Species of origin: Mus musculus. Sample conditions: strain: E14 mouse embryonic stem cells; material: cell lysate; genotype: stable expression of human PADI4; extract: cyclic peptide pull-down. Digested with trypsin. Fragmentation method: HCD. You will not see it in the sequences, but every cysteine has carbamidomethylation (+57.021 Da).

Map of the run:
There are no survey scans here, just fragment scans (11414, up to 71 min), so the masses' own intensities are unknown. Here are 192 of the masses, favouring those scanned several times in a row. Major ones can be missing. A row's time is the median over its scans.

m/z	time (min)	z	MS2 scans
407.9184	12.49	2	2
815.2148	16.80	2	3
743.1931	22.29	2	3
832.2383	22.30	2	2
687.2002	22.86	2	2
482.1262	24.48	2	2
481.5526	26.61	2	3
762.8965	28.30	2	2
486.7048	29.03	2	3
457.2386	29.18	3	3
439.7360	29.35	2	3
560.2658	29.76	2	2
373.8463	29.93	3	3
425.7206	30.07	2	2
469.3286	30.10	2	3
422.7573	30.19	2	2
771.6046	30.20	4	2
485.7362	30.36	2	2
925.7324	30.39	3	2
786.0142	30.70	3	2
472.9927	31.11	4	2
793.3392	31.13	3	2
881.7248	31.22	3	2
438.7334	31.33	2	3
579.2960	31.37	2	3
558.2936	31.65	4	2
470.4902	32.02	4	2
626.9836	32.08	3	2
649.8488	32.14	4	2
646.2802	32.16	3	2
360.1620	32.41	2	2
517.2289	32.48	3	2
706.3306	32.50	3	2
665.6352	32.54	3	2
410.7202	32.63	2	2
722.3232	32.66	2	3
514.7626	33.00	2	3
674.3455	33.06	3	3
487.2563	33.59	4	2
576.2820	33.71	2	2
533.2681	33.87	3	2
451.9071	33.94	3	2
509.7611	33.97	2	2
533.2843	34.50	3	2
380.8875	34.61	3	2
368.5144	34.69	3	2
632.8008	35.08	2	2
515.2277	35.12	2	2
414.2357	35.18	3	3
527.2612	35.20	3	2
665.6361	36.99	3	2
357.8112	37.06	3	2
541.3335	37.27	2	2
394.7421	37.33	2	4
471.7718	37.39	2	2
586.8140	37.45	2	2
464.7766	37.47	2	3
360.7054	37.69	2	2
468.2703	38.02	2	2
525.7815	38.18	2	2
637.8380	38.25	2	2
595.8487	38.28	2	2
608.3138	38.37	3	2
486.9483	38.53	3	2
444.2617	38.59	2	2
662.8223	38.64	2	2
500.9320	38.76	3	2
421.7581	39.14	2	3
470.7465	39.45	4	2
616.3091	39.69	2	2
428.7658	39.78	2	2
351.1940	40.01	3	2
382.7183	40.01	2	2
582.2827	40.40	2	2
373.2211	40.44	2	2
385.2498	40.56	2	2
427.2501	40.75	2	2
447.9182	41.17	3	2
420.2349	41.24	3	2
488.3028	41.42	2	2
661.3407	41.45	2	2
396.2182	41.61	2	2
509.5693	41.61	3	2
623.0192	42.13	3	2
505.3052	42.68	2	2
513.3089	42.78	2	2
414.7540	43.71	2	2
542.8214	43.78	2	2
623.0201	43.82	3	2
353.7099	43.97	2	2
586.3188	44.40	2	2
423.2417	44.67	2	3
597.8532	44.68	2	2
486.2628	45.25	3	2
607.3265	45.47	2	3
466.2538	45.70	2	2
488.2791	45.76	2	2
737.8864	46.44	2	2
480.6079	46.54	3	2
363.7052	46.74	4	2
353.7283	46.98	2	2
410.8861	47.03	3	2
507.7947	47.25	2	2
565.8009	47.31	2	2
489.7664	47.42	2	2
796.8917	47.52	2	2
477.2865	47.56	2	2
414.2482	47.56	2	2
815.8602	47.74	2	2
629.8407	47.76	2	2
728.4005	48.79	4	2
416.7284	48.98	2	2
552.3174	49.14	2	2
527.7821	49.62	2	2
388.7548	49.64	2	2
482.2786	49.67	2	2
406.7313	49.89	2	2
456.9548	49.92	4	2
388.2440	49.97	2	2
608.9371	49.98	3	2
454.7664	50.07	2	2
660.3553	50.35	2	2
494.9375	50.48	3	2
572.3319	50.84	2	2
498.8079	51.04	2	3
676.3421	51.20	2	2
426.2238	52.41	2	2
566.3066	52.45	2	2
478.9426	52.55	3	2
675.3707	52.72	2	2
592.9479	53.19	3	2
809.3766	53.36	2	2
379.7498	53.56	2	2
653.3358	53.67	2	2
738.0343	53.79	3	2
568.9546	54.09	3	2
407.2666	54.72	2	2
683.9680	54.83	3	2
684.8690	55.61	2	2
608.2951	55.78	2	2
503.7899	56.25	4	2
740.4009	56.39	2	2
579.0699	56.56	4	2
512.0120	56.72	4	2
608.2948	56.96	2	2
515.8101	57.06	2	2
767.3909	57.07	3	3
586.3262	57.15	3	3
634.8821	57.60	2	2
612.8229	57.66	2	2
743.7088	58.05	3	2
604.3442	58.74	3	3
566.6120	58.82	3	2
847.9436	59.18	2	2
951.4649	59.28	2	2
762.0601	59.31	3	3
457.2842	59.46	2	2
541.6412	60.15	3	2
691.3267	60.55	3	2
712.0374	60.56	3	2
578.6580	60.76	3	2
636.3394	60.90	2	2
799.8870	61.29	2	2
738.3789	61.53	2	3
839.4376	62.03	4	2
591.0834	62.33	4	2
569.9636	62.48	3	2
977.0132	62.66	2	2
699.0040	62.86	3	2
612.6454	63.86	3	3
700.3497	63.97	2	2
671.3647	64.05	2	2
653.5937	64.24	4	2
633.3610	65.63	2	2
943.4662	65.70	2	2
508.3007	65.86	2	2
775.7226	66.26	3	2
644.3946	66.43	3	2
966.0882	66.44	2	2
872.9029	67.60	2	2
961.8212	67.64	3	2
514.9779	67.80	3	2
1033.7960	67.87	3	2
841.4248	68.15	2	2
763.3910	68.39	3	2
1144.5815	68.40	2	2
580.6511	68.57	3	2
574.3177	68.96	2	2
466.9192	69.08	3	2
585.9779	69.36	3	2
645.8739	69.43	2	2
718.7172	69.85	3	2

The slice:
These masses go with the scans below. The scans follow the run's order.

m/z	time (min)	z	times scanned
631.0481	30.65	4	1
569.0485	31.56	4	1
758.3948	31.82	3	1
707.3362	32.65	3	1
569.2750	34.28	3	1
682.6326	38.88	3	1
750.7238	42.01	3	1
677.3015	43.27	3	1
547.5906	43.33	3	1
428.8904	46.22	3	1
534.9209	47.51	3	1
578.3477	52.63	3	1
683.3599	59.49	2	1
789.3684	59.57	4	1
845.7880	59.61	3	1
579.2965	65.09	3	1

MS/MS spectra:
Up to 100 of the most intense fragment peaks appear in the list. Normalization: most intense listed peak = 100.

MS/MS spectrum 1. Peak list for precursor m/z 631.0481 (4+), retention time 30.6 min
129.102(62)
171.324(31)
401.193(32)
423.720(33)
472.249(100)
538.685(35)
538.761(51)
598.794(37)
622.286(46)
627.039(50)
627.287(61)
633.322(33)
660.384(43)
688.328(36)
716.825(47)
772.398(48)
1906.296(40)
Peptide: VREFKGEENGIDCSQGDKPAER (fairly high)
Assignments: 423.72 [b7++], 472.25 [y4+], 660.38 [b5+], 688.33 [y12++], 716.83 [y13++], 772.40 [y7+]

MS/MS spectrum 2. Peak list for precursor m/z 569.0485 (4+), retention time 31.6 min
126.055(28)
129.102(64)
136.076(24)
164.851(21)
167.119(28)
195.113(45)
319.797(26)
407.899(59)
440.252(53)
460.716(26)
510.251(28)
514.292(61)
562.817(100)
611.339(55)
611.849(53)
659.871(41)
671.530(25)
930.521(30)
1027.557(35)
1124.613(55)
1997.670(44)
Peptide: QKEQQPTDPPPPPTNLKTEK (fairly high)
Assignments: 129.10 [y1-H2O+], 195.11 [internal PP], 407.90 [y11+++], 440.25 [y12+++], 514.29 [y9++], 562.82 [y10++], 611.34 [y11++], 659.87 [y12++], 930.52 [y8+]

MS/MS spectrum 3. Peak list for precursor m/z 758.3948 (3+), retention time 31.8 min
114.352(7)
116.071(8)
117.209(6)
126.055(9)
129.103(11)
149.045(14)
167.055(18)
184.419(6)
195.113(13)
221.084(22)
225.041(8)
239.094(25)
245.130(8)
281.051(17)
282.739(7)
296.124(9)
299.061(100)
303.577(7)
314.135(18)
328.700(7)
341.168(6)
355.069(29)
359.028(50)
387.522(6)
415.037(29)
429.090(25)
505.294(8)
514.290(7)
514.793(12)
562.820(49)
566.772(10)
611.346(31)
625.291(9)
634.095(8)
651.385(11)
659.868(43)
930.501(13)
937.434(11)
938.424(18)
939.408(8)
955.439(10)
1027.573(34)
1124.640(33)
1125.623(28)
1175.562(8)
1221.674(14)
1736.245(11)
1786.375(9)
Same neutral mass as scan 2, in a different charge state and at about the same time. Recurring here: that scan's y9++, y10++, y11++ and y12++.
Peptide: QKEQQPTDPPPPPTNLKTEK (fairly high)
Assignments: 129.10 [y1-H2O+], 296.12 [internal PTD-H2O], 314.14 [internal PTD], 505.29 [y4+], 514.29 [y9++], 562.82 [y10++], 566.77 [b10-NH3++], 611.35 [y11++], 625.29 [b5-NH3+], 659.87 [y12++], 937.43 [b8-H2O+], 938.42 [b8-NH3+], 955.44 [b8+], 1027.57 [y9+], 1124.64 [y10+], 1221.67 [y11+]

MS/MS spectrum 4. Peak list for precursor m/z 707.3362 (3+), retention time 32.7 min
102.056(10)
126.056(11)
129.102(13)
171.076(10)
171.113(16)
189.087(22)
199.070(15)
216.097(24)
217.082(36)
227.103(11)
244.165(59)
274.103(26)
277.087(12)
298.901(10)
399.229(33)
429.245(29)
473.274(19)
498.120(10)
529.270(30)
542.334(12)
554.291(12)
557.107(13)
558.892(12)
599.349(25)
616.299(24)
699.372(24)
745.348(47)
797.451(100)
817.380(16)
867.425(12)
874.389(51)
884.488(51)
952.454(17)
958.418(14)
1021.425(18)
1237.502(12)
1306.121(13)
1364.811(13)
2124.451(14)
Peptide: RLSGDSEEM[Oxidation]SQSPTGLGQPK (high)
Assignments: 102.06 [imm E], 129.10 [y1-H2O+], 171.11 [internal GL], 189.09 [internal SE-CO], 199.07 [internal SE-H2O], 216.10 [internal SQ], 217.08 [internal SE], 244.17 [y2+], 277.09 [internal EM[Oxidation]], 399.23 [y8++], 429.25 [y4+], 529.27 [b5+], 542.33 [y5+], 554.29 [internal PTGLGQ], 599.35 [y6+], 616.30 [b6+], 745.35 [b7+], 797.45 [y8+], 874.39 [b8+], 884.49 [y9+], 1021.43 [b9+]

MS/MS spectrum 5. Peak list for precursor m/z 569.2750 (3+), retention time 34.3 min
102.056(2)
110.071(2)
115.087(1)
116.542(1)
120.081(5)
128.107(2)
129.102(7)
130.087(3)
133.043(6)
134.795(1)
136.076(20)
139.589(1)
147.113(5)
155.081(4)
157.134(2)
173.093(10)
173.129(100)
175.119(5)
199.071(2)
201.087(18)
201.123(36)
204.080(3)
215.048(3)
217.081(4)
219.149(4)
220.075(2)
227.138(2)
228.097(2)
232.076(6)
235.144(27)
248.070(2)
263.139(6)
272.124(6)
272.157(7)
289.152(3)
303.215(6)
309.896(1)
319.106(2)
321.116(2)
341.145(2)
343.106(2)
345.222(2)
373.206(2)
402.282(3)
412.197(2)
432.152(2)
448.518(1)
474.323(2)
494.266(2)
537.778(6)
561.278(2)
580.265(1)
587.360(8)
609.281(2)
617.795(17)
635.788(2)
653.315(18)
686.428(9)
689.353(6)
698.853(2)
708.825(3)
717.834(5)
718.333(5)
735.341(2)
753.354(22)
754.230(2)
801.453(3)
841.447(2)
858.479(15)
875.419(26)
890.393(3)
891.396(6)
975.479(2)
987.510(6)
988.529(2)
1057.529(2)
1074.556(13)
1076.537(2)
Peptide: SLAEACSEGDVNAVRK (high)
Assignments: 102.06 [imm E], 129.10 [y1-H2O+], 130.09 [y1-NH3+], 133.04 [imm C(cam)], 147.11 [y1+], 173.09 [internal AE-CO], 173.13 [a2+], 199.07 [internal SE-H2O], 201.09 [internal AE], 201.12 [b2+], 204.08 [internal AC-CO], 217.08 [internal SE], 220.08 [internal CS-CO], 232.08 [internal AC], 248.07 [internal CS], 272.12 [internal AEA], 272.16 [b3+], 303.22 [y2+], 319.11 [internal ACS], 402.28 [y3+], 432.15 [internal AEAC], 494.27 [y9++], 537.78 [y10++], 587.36 [y5+], 609.28 [y11-NH3++], 617.80 [y11++], 653.32 [y12++], 686.43 [y6+], 708.83 [y13-H2O++], 717.83 [y13++], 718.33 [y13++ M+1], 753.35 [y14++], 801.45 [y7+], 841.45 [y8-NH3+], 858.48 [y8+], 987.51 [y9+], 1057.53 [y10-NH3+], 1074.56 [y10+]

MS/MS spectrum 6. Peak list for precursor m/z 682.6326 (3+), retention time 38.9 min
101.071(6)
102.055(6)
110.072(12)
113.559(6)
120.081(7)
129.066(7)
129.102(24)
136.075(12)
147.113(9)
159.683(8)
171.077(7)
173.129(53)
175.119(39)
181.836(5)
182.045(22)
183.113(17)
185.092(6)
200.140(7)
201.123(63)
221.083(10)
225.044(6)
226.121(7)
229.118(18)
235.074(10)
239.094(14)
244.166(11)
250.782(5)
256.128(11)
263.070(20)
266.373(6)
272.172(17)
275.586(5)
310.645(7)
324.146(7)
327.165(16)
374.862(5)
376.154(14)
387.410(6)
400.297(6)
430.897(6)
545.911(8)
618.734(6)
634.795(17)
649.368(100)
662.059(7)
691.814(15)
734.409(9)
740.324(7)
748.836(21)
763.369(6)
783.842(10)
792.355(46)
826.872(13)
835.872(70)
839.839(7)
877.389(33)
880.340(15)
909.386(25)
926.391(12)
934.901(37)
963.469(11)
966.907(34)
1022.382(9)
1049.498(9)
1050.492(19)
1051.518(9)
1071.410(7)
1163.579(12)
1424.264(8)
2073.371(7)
Peptide: IDM[Oxidation]SSNNGCMRDPTLYR (high)
Assignments: 136.08 [imm Y], 175.12 [y1+], 201.12 [a2+], 229.12 [b2+], 235.07 [internal M[Oxidation]S], 263.07 [internal DM[Oxidation]], 376.15 [b3+], 634.80 [y10++], 649.37 [y5+], 691.81 [y11++], 740.32 [y12-NH3++], 748.84 [y12++], 783.84 [y13-NH3++], 792.36 [y13++], 826.87 [y14-H2O++], 835.87 [y14++], 877.39 [y15-CH4SO++], 909.39 [y15++], 934.90 [y16-CH4SO++], 966.91 [y16++], 1051.52 [y8+]

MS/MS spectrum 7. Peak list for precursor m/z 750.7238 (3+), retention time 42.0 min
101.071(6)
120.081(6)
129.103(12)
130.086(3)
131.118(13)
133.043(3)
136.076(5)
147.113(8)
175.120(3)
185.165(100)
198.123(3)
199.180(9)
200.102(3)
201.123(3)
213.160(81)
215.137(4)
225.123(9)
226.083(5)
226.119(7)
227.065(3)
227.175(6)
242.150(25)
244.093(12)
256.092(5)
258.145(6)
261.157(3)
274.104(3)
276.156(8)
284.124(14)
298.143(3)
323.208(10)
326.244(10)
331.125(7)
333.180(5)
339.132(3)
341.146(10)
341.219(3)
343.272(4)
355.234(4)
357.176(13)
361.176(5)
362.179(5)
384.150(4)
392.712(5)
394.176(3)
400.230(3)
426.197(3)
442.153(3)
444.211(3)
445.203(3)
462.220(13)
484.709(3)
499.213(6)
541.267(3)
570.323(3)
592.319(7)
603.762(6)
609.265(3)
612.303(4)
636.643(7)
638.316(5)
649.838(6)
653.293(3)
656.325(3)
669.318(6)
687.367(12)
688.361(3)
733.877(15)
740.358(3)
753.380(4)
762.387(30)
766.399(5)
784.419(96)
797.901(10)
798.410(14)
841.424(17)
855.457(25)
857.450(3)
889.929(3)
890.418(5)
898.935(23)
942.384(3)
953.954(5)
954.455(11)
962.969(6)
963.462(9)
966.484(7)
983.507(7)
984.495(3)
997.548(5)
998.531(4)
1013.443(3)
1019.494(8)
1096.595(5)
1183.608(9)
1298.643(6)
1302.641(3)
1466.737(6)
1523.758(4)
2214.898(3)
Peptide: VILQDSAGPADSLQAPPKGEEK (high)
Assignments: 101.07 [imm Q], 129.10 [y1-H2O+], 130.09 [y1-NH3+], 147.11 [y1+], 185.17 [a2+], 199.18 [internal IL-CO], 200.10 [internal QA], 201.12 [internal SL], 213.16 [b2+], 226.12 [internal AGP], 227.18 [internal IL], 242.15 [internal LQ], 244.09 [internal QD], 256.09 [internal DSA-H2O], 258.15 [y2-H2O+], 274.10 [internal DSA], 276.16 [y2+], 284.12 [internal PAD], 323.21 [internal PPK], 326.24 [b3+], 331.13 [internal QDS], 341.15 [internal GPAD], 355.23 [internal ILQ], 357.18 [internal LQD], 392.71 [y7++], 444.21 [y4-H2O+], 462.22 [y4+], 592.32 [y11++], 638.32 [internal PPKGEE], 649.84 [y12++], 687.37 [y6+], 733.88 [y14++], 753.38 [y15-H2O++], 762.39 [y15++], 766.40 [b8-H2O+], 784.42 [b8+], 797.90 [y16++], 798.41 [y16++ M+1], 841.42 [y17++], 855.46 [y8+], 889.93 [y18-H2O++], 890.42 [y18-NH3++], 898.94 [y18++], 953.95 [y19-H2O++], 954.46 [y19-NH3++], 962.97 [y19++], 963.46 [y19++ M+1], 966.48 [y9-NH3+], 983.51 [y9+], 1019.49 [y20++], 1096.60 [y10+], 1298.64 [y12+], 1466.74 [b15+], 1523.76 [y15+]

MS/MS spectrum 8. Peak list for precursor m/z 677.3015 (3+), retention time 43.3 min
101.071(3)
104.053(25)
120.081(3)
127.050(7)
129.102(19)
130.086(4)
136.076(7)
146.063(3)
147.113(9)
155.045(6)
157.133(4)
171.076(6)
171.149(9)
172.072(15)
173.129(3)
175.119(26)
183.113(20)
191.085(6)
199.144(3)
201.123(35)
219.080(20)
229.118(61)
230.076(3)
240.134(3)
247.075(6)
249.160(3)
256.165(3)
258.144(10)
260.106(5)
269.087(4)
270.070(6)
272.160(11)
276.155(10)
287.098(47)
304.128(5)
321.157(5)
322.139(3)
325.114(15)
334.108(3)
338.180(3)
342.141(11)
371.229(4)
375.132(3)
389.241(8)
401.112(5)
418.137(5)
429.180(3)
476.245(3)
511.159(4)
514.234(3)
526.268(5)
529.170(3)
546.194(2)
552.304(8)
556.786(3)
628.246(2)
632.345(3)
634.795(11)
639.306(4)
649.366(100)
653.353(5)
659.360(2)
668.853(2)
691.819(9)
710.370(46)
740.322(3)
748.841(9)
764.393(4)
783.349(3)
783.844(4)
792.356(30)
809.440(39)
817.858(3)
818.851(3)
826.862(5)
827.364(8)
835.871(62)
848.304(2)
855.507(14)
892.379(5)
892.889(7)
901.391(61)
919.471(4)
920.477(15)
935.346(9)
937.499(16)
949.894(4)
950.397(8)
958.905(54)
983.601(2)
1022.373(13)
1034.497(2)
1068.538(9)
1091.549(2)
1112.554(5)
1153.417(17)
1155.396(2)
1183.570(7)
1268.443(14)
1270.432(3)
Compared with scan 6, this peptide measures about 15.99 Da lighter. Shared peaks include scan 6's b2+, y1+, y5+, y10++, y11++, y12++, y13++ and y14++. Moved by the same mass, divided by the ion's charge: scan 6's y15++ to 901.39, y16++ to 958.91.
Peptide: IDMSSNNGCMRDPTLYR (high)
Assignments: 104.05 [imm M], 136.08 [imm Y], 172.07 [internal NG], 175.12 [y1+], 191.09 [internal MS-CO], 201.12 [a2+], 219.08 [internal MS], 229.12 [b2+], 247.08 [internal DM], 321.16 [y2-NH3+], 334.11 [internal DMS], 338.18 [y2+], 429.18 [b4-H2O+], 526.27 [y8++], 632.35 [y5-NH3+], 634.80 [y10++], 649.37 [y5+], 691.82 [y11++], 740.32 [y12-NH3++], 748.84 [y12++], 764.39 [y6+], 783.35 [y13-H2O++], 783.84 [y13-NH3++], 792.36 [y13++], 826.86 [y14-H2O++], 827.36 [y14-NH3++], 835.87 [y14++], 892.38 [y15-H2O++], 901.39 [y15++], 949.89 [y16-H2O++], 950.40 [y16-NH3++], 958.91 [y16++]

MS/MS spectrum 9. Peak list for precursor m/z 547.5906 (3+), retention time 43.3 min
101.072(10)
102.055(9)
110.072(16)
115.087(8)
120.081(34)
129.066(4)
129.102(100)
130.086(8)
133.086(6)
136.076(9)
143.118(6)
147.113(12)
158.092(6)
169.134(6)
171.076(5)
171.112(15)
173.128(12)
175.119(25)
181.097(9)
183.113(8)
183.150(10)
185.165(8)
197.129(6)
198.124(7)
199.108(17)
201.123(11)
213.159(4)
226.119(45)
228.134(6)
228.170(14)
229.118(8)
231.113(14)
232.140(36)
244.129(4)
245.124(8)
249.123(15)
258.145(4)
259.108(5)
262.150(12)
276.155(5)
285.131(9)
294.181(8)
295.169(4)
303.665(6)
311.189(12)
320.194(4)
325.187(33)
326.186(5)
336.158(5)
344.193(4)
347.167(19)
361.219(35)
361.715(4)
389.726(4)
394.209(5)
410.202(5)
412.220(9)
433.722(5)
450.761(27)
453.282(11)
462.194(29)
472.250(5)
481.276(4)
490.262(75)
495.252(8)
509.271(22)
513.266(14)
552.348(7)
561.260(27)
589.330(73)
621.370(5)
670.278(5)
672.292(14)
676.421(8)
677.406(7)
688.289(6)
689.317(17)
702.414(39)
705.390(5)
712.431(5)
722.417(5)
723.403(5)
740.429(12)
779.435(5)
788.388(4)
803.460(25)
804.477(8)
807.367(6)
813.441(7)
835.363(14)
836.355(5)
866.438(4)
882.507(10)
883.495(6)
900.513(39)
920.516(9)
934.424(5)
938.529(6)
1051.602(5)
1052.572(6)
Peptide: EFEDKGFVQVDDGR (high)
Assignments: 101.07 [imm Q], 102.06 [a1+], 120.08 [imm F], 158.09 [y1-NH3+], 175.12 [y1+], 232.14 [y2+], 249.12 [a2+], 259.11 [b2-H2O+], 336.16 [y6-H2O++], 347.17 [y3+], 462.19 [y4+], 561.26 [y5+], 672.29 [y6-NH3+], 688.29 [b6-H2O+], 689.32 [y6+], 788.39 [y7+], 835.36 [b7-H2O+], 934.42 [b8-H2O+]
Likely co-fragmented peptide: KVPQVSTPTLVEVSR/3 at m/z 547.32, with 228.17 [b2+], 262.15 [y2+], 361.22 [y3+], 453.28 [b4+], 490.26 [y4+], 552.35 [b5+], 589.33 [y5+], 702.41 [y6+], 740.43 [b7+], 803.46 [y7+], 900.51 [y8+], 938.53 [b9+]

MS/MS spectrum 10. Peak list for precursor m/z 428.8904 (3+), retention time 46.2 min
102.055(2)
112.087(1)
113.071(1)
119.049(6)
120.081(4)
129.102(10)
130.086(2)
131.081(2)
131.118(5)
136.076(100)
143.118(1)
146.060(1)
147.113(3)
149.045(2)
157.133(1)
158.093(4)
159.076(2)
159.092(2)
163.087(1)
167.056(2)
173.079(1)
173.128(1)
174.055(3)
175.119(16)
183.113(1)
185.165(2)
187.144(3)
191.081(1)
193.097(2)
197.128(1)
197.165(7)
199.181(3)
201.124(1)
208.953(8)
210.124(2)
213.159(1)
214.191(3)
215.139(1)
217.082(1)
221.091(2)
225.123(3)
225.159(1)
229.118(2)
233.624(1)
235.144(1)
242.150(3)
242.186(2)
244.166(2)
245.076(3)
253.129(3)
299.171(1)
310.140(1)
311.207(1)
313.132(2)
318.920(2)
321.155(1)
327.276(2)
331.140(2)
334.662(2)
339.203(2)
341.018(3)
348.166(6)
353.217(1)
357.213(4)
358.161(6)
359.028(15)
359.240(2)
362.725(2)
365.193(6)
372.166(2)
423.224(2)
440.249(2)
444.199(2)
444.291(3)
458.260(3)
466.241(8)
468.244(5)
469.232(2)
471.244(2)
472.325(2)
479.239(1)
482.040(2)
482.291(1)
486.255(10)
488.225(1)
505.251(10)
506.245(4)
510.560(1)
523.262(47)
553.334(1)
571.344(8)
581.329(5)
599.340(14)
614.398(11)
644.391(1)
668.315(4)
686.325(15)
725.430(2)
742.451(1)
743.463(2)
Peptide: KLDELYGTW[Trp->Kynurenin]R (fairly high)
Assignments: 102.06 [imm E], 112.09 [imm R-NH3], 131.08 [internal GT-CO], 136.08 [imm Y], 158.09 [y1-NH3+], 159.08 [internal GT], 159.09 [imm W], 175.12 [y1+], 193.10 [internal YG-CO], 201.12 [internal LD-CO], 214.19 [a2+], 217.08 [internal DE-CO], 221.09 [internal YG], 225.16 [b2-NH3+], 229.12 [internal LD], 233.62 [y3++], 242.19 [b2+], 245.08 [internal DE], 253.13 [y4-H2O++], 334.66 [y5-H2O++], 339.20 [b3-H2O+], 348.17 [y2-NH3+], 357.21 [b3+], 358.16 [internal LDE], 365.19 [y2+], 458.26 [a4+], 466.24 [y3+], 468.24 [b4-H2O+], 469.23 [b4-NH3+], 471.24 [internal LDEL], 486.26 [b4+], 505.25 [y4-H2O+], 523.26 [y4+], 571.34 [a5+], 581.33 [b5-H2O+], 599.34 [b5+], 668.32 [y5-H2O+], 686.33 [y5+]

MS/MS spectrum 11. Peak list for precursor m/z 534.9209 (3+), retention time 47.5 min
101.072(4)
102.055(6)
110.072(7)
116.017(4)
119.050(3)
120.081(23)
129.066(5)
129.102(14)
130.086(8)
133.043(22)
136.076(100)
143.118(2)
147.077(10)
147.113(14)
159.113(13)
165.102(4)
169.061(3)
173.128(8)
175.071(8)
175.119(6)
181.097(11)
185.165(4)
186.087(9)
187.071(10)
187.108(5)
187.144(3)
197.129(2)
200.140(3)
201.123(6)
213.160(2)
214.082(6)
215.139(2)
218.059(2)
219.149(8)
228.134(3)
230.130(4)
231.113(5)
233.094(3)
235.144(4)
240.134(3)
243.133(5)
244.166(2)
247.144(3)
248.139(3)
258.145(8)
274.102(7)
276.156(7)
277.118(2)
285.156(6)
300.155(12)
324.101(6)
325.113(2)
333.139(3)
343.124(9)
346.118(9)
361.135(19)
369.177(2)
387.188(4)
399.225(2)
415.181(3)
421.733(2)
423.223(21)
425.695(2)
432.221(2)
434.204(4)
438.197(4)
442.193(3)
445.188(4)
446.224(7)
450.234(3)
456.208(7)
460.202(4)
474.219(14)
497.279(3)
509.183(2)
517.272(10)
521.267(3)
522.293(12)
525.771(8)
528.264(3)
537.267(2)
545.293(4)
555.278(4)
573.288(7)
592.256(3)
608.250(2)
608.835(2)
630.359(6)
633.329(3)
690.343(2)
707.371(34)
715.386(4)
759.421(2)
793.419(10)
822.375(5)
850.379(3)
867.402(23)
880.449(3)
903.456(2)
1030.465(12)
Peptide: SSGEIVYCGQVFEK (high)
Assignments: 101.07 [imm Q], 102.06 [imm E], 120.08 [imm F], 129.10 [y1-H2O+], 130.09 [y1-NH3+], 133.04 [imm C(cam)], 136.08 [imm Y], 147.08 [a2+], 147.11 [y1+], 169.06 [internal GE-H2O], 175.07 [b2+], 185.17 [internal IV-CO], 186.09 [internal GQ], 187.07 [internal GE], 200.14 [internal QV-CO], 213.16 [internal IV], 214.08 [b3-H2O+], 215.14 [internal EI-CO], 218.06 [internal CG], 219.15 [internal VF-CO], 228.13 [internal QV], 243.13 [internal EI], 247.14 [internal VF], 258.15 [y2-H2O+], 274.10 [internal SGE], 276.16 [y2+], 277.12 [internal FE], 285.16 [internal GQV], 300.16 [internal GEI], 324.10 [internal YC], 333.14 [a4+], 343.12 [b4-H2O+], 346.12 [internal CGQ], 361.14 [b4+], 387.19 [internal SGEI], 399.23 [internal GEIV], 423.22 [y3+], 425.70 [y7-NH3++], 432.22 [internal GQVF], 434.20 [y7++], 445.19 [internal CGQV], 446.22 [a5+], 456.21 [b5-H2O+], 474.22 [b5+], 509.18 [internal YCGQ], 522.29 [y4+], 545.29 [a6+], 555.28 [b6-H2O+], 573.29 [b6+], 633.33 [y5-NH3+], 690.34 [y6-NH3+], 707.37 [y6+], 850.38 [y7-NH3+], 867.40 [y7+], 1030.47 [y8+]

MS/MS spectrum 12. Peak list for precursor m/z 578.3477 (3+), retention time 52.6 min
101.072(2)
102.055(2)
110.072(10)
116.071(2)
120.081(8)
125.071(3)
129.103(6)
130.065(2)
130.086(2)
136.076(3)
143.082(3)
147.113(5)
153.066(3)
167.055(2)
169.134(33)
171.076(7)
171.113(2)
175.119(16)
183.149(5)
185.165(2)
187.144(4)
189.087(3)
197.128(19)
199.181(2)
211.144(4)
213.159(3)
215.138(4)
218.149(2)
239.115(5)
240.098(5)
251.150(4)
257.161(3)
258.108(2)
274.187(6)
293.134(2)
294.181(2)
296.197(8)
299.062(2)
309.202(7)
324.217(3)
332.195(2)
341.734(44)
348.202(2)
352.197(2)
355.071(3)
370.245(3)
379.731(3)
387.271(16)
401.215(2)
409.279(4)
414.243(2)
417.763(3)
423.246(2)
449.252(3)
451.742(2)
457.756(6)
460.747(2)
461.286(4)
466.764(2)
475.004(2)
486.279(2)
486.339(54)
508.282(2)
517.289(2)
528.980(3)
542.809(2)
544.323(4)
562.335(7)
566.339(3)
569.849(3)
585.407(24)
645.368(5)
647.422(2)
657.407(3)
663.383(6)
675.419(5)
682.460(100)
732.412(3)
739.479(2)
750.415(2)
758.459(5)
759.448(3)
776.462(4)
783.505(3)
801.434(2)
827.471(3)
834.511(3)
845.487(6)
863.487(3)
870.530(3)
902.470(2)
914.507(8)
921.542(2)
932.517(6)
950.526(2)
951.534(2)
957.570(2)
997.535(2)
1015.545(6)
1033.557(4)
Peptide: LPLHTLTSSTPVVLVR (high)
Assignments: 110.07 [imm H], 169.13 [internal PV-CO], 171.08 [internal TS-H2O], 175.12 [y1+], 183.15 [a2+], 185.17 [internal VL-CO], 187.14 [internal TL-CO], 189.09 [internal TS], 197.13 [internal PV], 211.14 [b2+], 213.16 [internal VL], 215.14 [internal TL], 239.12 [internal HT], 251.15 [internal LH], 257.16 [y2-NH3+], 274.19 [y2+], 296.20 [internal PVV], 341.73 [y6++], 348.20 [internal PLH], 352.20 [internal LHT], 370.25 [y3-NH3+], 379.73 [b7-H2O++], 387.27 [y3+], 409.28 [internal PVVL], 423.25 [b8-H2O++], 449.25 [internal PLHT], 461.29 [b4+], 466.76 [b9-H2O++], 486.34 [y4+], 517.29 [b10-H2O++], 544.32 [b5-H2O+], 562.34 [b5+], 585.41 [y5+], 647.42 [a6+], 657.41 [b6-H2O+], 663.38 [internal PLHTLT], 675.42 [b6+], 682.46 [y6+], 758.46 [b7-H2O+], 776.46 [b7+], 783.51 [y7+], 845.49 [b8-H2O+], 870.53 [y8+], 932.52 [b9-H2O+], 950.53 [b9+], 951.53 [b9+ M+1], 957.57 [y9+], 1033.56 [b10-H2O+]

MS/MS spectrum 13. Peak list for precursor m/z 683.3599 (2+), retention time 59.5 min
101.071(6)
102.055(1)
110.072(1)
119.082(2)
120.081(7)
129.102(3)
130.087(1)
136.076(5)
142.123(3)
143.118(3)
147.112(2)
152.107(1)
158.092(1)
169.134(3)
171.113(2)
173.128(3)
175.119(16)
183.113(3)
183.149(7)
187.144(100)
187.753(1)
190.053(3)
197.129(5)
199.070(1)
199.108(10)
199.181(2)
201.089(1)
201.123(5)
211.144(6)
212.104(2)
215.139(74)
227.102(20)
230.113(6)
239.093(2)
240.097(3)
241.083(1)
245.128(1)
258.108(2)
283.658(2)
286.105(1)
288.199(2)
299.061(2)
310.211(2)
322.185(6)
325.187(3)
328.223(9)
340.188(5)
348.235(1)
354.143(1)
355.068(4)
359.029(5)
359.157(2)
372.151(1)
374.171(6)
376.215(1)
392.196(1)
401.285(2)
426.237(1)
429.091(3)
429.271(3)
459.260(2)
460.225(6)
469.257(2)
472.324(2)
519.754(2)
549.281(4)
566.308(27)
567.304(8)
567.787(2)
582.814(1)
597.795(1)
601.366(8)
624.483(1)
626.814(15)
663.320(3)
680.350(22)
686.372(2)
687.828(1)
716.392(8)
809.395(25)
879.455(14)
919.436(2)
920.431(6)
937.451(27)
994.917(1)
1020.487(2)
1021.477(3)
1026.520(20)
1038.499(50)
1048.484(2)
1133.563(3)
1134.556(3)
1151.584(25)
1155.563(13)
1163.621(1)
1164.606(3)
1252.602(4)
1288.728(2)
Peptide: TLLTQENPFFR (high)
Assignments: 101.07 [imm Q], 102.06 [imm E], 120.08 [imm F], 158.09 [y1-NH3+], 175.12 [y1+], 187.14 [a2+], 197.13 [b2-H2O+], 212.10 [internal NP], 215.14 [b2+], 230.11 [internal TQ], 240.10 [internal QE-H2O], 245.13 [internal PF], 258.11 [internal QE], 310.21 [b3-H2O+], 322.19 [y2+], 328.22 [b3+], 354.14 [internal QEN-H2O], 359.16 [internal TQE], 372.15 [internal QEN], 392.20 [internal PFF], 429.27 [b4+], 460.23 [y7-H2O++], 469.26 [y3+], 519.75 [y8++], 549.28 [y4-NH3+], 566.31 [y4+], 567.79 [y9-NH3++], 663.32 [y5-NH3+], 680.35 [y5+], 686.37 [b6+], 809.40 [y6+], 879.46 [b8-H2O+], 919.44 [y7-H2O+], 920.43 [y7-NH3+], 937.45 [y7+], 1020.49 [y8-H2O+], 1021.48 [y8-NH3+], 1026.52 [b9-H2O+], 1038.50 [y8+], 1134.56 [y9-NH3+], 1151.58 [y9+]

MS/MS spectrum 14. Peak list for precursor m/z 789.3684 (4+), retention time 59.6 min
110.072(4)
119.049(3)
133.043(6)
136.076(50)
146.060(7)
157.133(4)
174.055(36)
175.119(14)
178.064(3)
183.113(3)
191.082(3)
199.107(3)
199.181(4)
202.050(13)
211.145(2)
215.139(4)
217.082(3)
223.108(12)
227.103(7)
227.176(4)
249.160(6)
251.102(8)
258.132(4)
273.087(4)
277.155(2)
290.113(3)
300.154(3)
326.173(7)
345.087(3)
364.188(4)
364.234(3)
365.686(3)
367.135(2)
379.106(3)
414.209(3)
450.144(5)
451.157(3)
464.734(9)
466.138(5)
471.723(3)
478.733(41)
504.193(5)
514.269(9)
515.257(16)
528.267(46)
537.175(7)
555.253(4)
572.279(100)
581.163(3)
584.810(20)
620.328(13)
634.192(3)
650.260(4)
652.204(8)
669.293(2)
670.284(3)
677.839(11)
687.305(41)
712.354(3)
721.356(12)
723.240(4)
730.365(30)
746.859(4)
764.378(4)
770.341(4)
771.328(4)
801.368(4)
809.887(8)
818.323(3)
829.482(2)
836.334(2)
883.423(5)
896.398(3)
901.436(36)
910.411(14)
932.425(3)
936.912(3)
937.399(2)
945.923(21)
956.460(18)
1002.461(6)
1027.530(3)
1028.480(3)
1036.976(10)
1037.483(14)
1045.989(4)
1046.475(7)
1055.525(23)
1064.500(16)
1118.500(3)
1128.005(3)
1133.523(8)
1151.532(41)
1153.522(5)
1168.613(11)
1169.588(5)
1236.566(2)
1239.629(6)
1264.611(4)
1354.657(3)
Peptide: LLHHNDPEVLADSCW[Dioxidation]AISYLTDGPNER (fairly high)
Assignments: 110.07 [imm H], 133.04 [imm C(cam)], 136.08 [imm Y], 175.12 [y1+], 199.11 [internal PE-CO], 199.18 [a2+], 215.14 [internal LT], 217.08 [internal TD], 223.11 [internal SY-CO], 227.10 [internal PE], 227.18 [b2+], 249.16 [internal YL-CO], 251.10 [internal SY], 258.13 [y4++], 277.16 [internal YL], 290.11 [internal W[Dioxidation]A], 300.15 [internal LAD], 326.17 [internal PEV], 364.19 [internal ISY], 364.23 [b3+], 365.69 [b6++], 367.14 [internal HND], 379.11 [internal CW[Dioxidation]], 414.21 [b7++], 450.14 [internal CW[Dioxidation]A], 466.14 [internal SCW[Dioxidation]], 478.73 [b8++], 504.19 [internal HHND], 515.26 [y4+], 528.27 [b9++], 537.18 [internal SCW[Dioxidation]A], 555.25 [y5-NH3+], 572.28 [y5+], 581.16 [internal DSCW[Dioxidation]], 584.81 [b10++], 620.33 [b11++], 669.29 [y6-H2O+], 670.28 [y6-NH3+], 677.84 [b12++], 687.31 [y6+], 712.35 [b6-H2O+], 721.36 [b13++], 730.37 [b6+], 770.34 [y7-H2O+], 771.33 [y7-NH3+], 801.37 [b14++], 883.42 [y8-H2O+], 901.44 [y8+], 910.41 [b15++], 936.91 [b16-H2O++], 945.92 [b16++], 956.46 [b8+], 1002.46 [b17++], 1027.53 [a9+], 1036.98 [b18-H2O++], 1037.48 [b18-NH3++], 1045.99 [b18++], 1055.53 [b9+], 1064.50 [y9+], 1118.50 [b19-H2O++], 1133.52 [y10-H2O+], 1151.53 [y10+], 1168.61 [b10+], 1264.61 [y11+], 1354.66 [b12+]

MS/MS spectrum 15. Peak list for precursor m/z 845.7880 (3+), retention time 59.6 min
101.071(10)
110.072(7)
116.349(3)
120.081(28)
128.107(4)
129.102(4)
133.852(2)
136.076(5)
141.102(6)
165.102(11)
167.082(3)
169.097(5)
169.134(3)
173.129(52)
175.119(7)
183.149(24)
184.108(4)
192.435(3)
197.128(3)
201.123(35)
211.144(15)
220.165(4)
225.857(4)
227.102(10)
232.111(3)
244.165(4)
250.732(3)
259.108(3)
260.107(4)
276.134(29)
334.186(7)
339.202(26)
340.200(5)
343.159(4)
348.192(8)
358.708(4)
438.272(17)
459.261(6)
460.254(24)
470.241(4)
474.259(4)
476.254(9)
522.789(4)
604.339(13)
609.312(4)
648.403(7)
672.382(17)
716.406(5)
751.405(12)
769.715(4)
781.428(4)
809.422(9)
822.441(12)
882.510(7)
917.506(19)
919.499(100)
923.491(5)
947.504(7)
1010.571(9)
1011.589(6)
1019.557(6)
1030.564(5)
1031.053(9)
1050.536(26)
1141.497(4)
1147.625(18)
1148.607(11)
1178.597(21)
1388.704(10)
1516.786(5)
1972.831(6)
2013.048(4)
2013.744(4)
Peptide: TVFQPVHPIQPIQMPAFTTVQR (high)
Assignments: 101.07 [imm Q], 110.07 [imm H], 120.08 [imm F], 141.10 [internal PA-CO], 169.10 [internal PA], 169.13 [internal PV-CO], 173.13 [a2+], 175.12 [y1+], 183.15 [internal PI-CO], 197.13 [internal PV], 201.12 [b2+], 211.14 [internal PI], 232.11 [internal QM-CO], 260.11 [internal QM], 276.13 [internal FQ], 334.19 [internal PVH], 339.20 [internal PIQ], 348.19 [b3+], 460.25 [y8++], 470.24 [internal PIQM], 476.25 [b4+], 604.34 [y5+], 672.38 [b6+], 751.41 [y6+], 809.42 [b7+], 822.44 [y7+], 919.50 [y8+], 923.49 [y16-H2O++], 1019.56 [b9+], 1030.56 [y18++], 1050.54 [y9+], 1147.63 [b10+], 1178.60 [y10+], 1516.79 [y13+]

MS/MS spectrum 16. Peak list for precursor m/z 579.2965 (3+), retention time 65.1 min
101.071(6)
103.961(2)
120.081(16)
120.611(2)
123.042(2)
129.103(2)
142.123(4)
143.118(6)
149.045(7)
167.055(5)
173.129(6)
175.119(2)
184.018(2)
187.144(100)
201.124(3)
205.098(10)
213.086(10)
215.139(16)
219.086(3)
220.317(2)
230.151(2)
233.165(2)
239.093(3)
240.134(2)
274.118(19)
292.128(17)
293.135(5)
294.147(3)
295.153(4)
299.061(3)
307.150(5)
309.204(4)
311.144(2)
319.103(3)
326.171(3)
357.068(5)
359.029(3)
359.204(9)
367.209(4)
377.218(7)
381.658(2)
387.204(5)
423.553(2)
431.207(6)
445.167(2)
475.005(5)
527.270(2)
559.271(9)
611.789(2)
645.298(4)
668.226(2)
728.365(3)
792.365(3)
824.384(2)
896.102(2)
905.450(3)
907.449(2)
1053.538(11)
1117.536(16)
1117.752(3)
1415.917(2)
Peptide: TIFGSIPDIFDVHM[Oxidation]K (high)
Assignments: 120.08 [imm F], 129.10 [y1-H2O+], 173.13 [internal SI-CO], 187.14 [a2+], 201.12 [internal SI], 205.10 [internal FG], 213.09 [internal PD], 215.14 [b2+], 230.15 [y2-CH4SO+], 274.12 [internal FGS-H2O], 292.13 [internal FGS], 294.15 [y2+], 326.17 [internal IPD], 367.21 [y3-CH4SO+], 431.21 [y3+], 527.27 [y9-CH4SO++], 559.27 [y9++], 645.30 [y5+], 792.37 [y6+], 905.45 [y7+], 1053.54 [y9-CH4SO+], 1117.54 [y9+]

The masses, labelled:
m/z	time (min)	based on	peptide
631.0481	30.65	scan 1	VREFKGEENGIDCSQGDKPAER
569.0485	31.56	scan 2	QKEQQPTDPPPPPTNLKTEK
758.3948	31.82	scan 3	QKEQQPTDPPPPPTNLKTEK
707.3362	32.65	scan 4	RLSGDSEEM[Oxidation]SQSPTGLGQPK
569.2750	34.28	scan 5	SLAEACSEGDVNAVRK
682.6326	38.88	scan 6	IDM[Oxidation]SSNNGCMRDPTLYR
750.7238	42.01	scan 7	VILQDSAGPADSLQAPPKGEEK
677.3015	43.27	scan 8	IDMSSNNGCMRDPTLYR
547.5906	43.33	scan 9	EFEDKGFVQVDDGR
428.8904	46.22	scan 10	KLDELYGTW[Trp->Kynurenin]R
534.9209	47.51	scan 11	SSGEIVYCGQVFEK
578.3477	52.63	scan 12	LPLHTLTSSTPVVLVR
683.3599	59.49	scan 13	TLLTQENPFFR
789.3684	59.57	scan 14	LLHHNDPEVLADSCW[Dioxidation]AISYLTDGPNER
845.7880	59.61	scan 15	TVFQPVHPIQPIQMPAFTTVQR
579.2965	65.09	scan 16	TIFGSIPDIFDVHM[Oxidation]K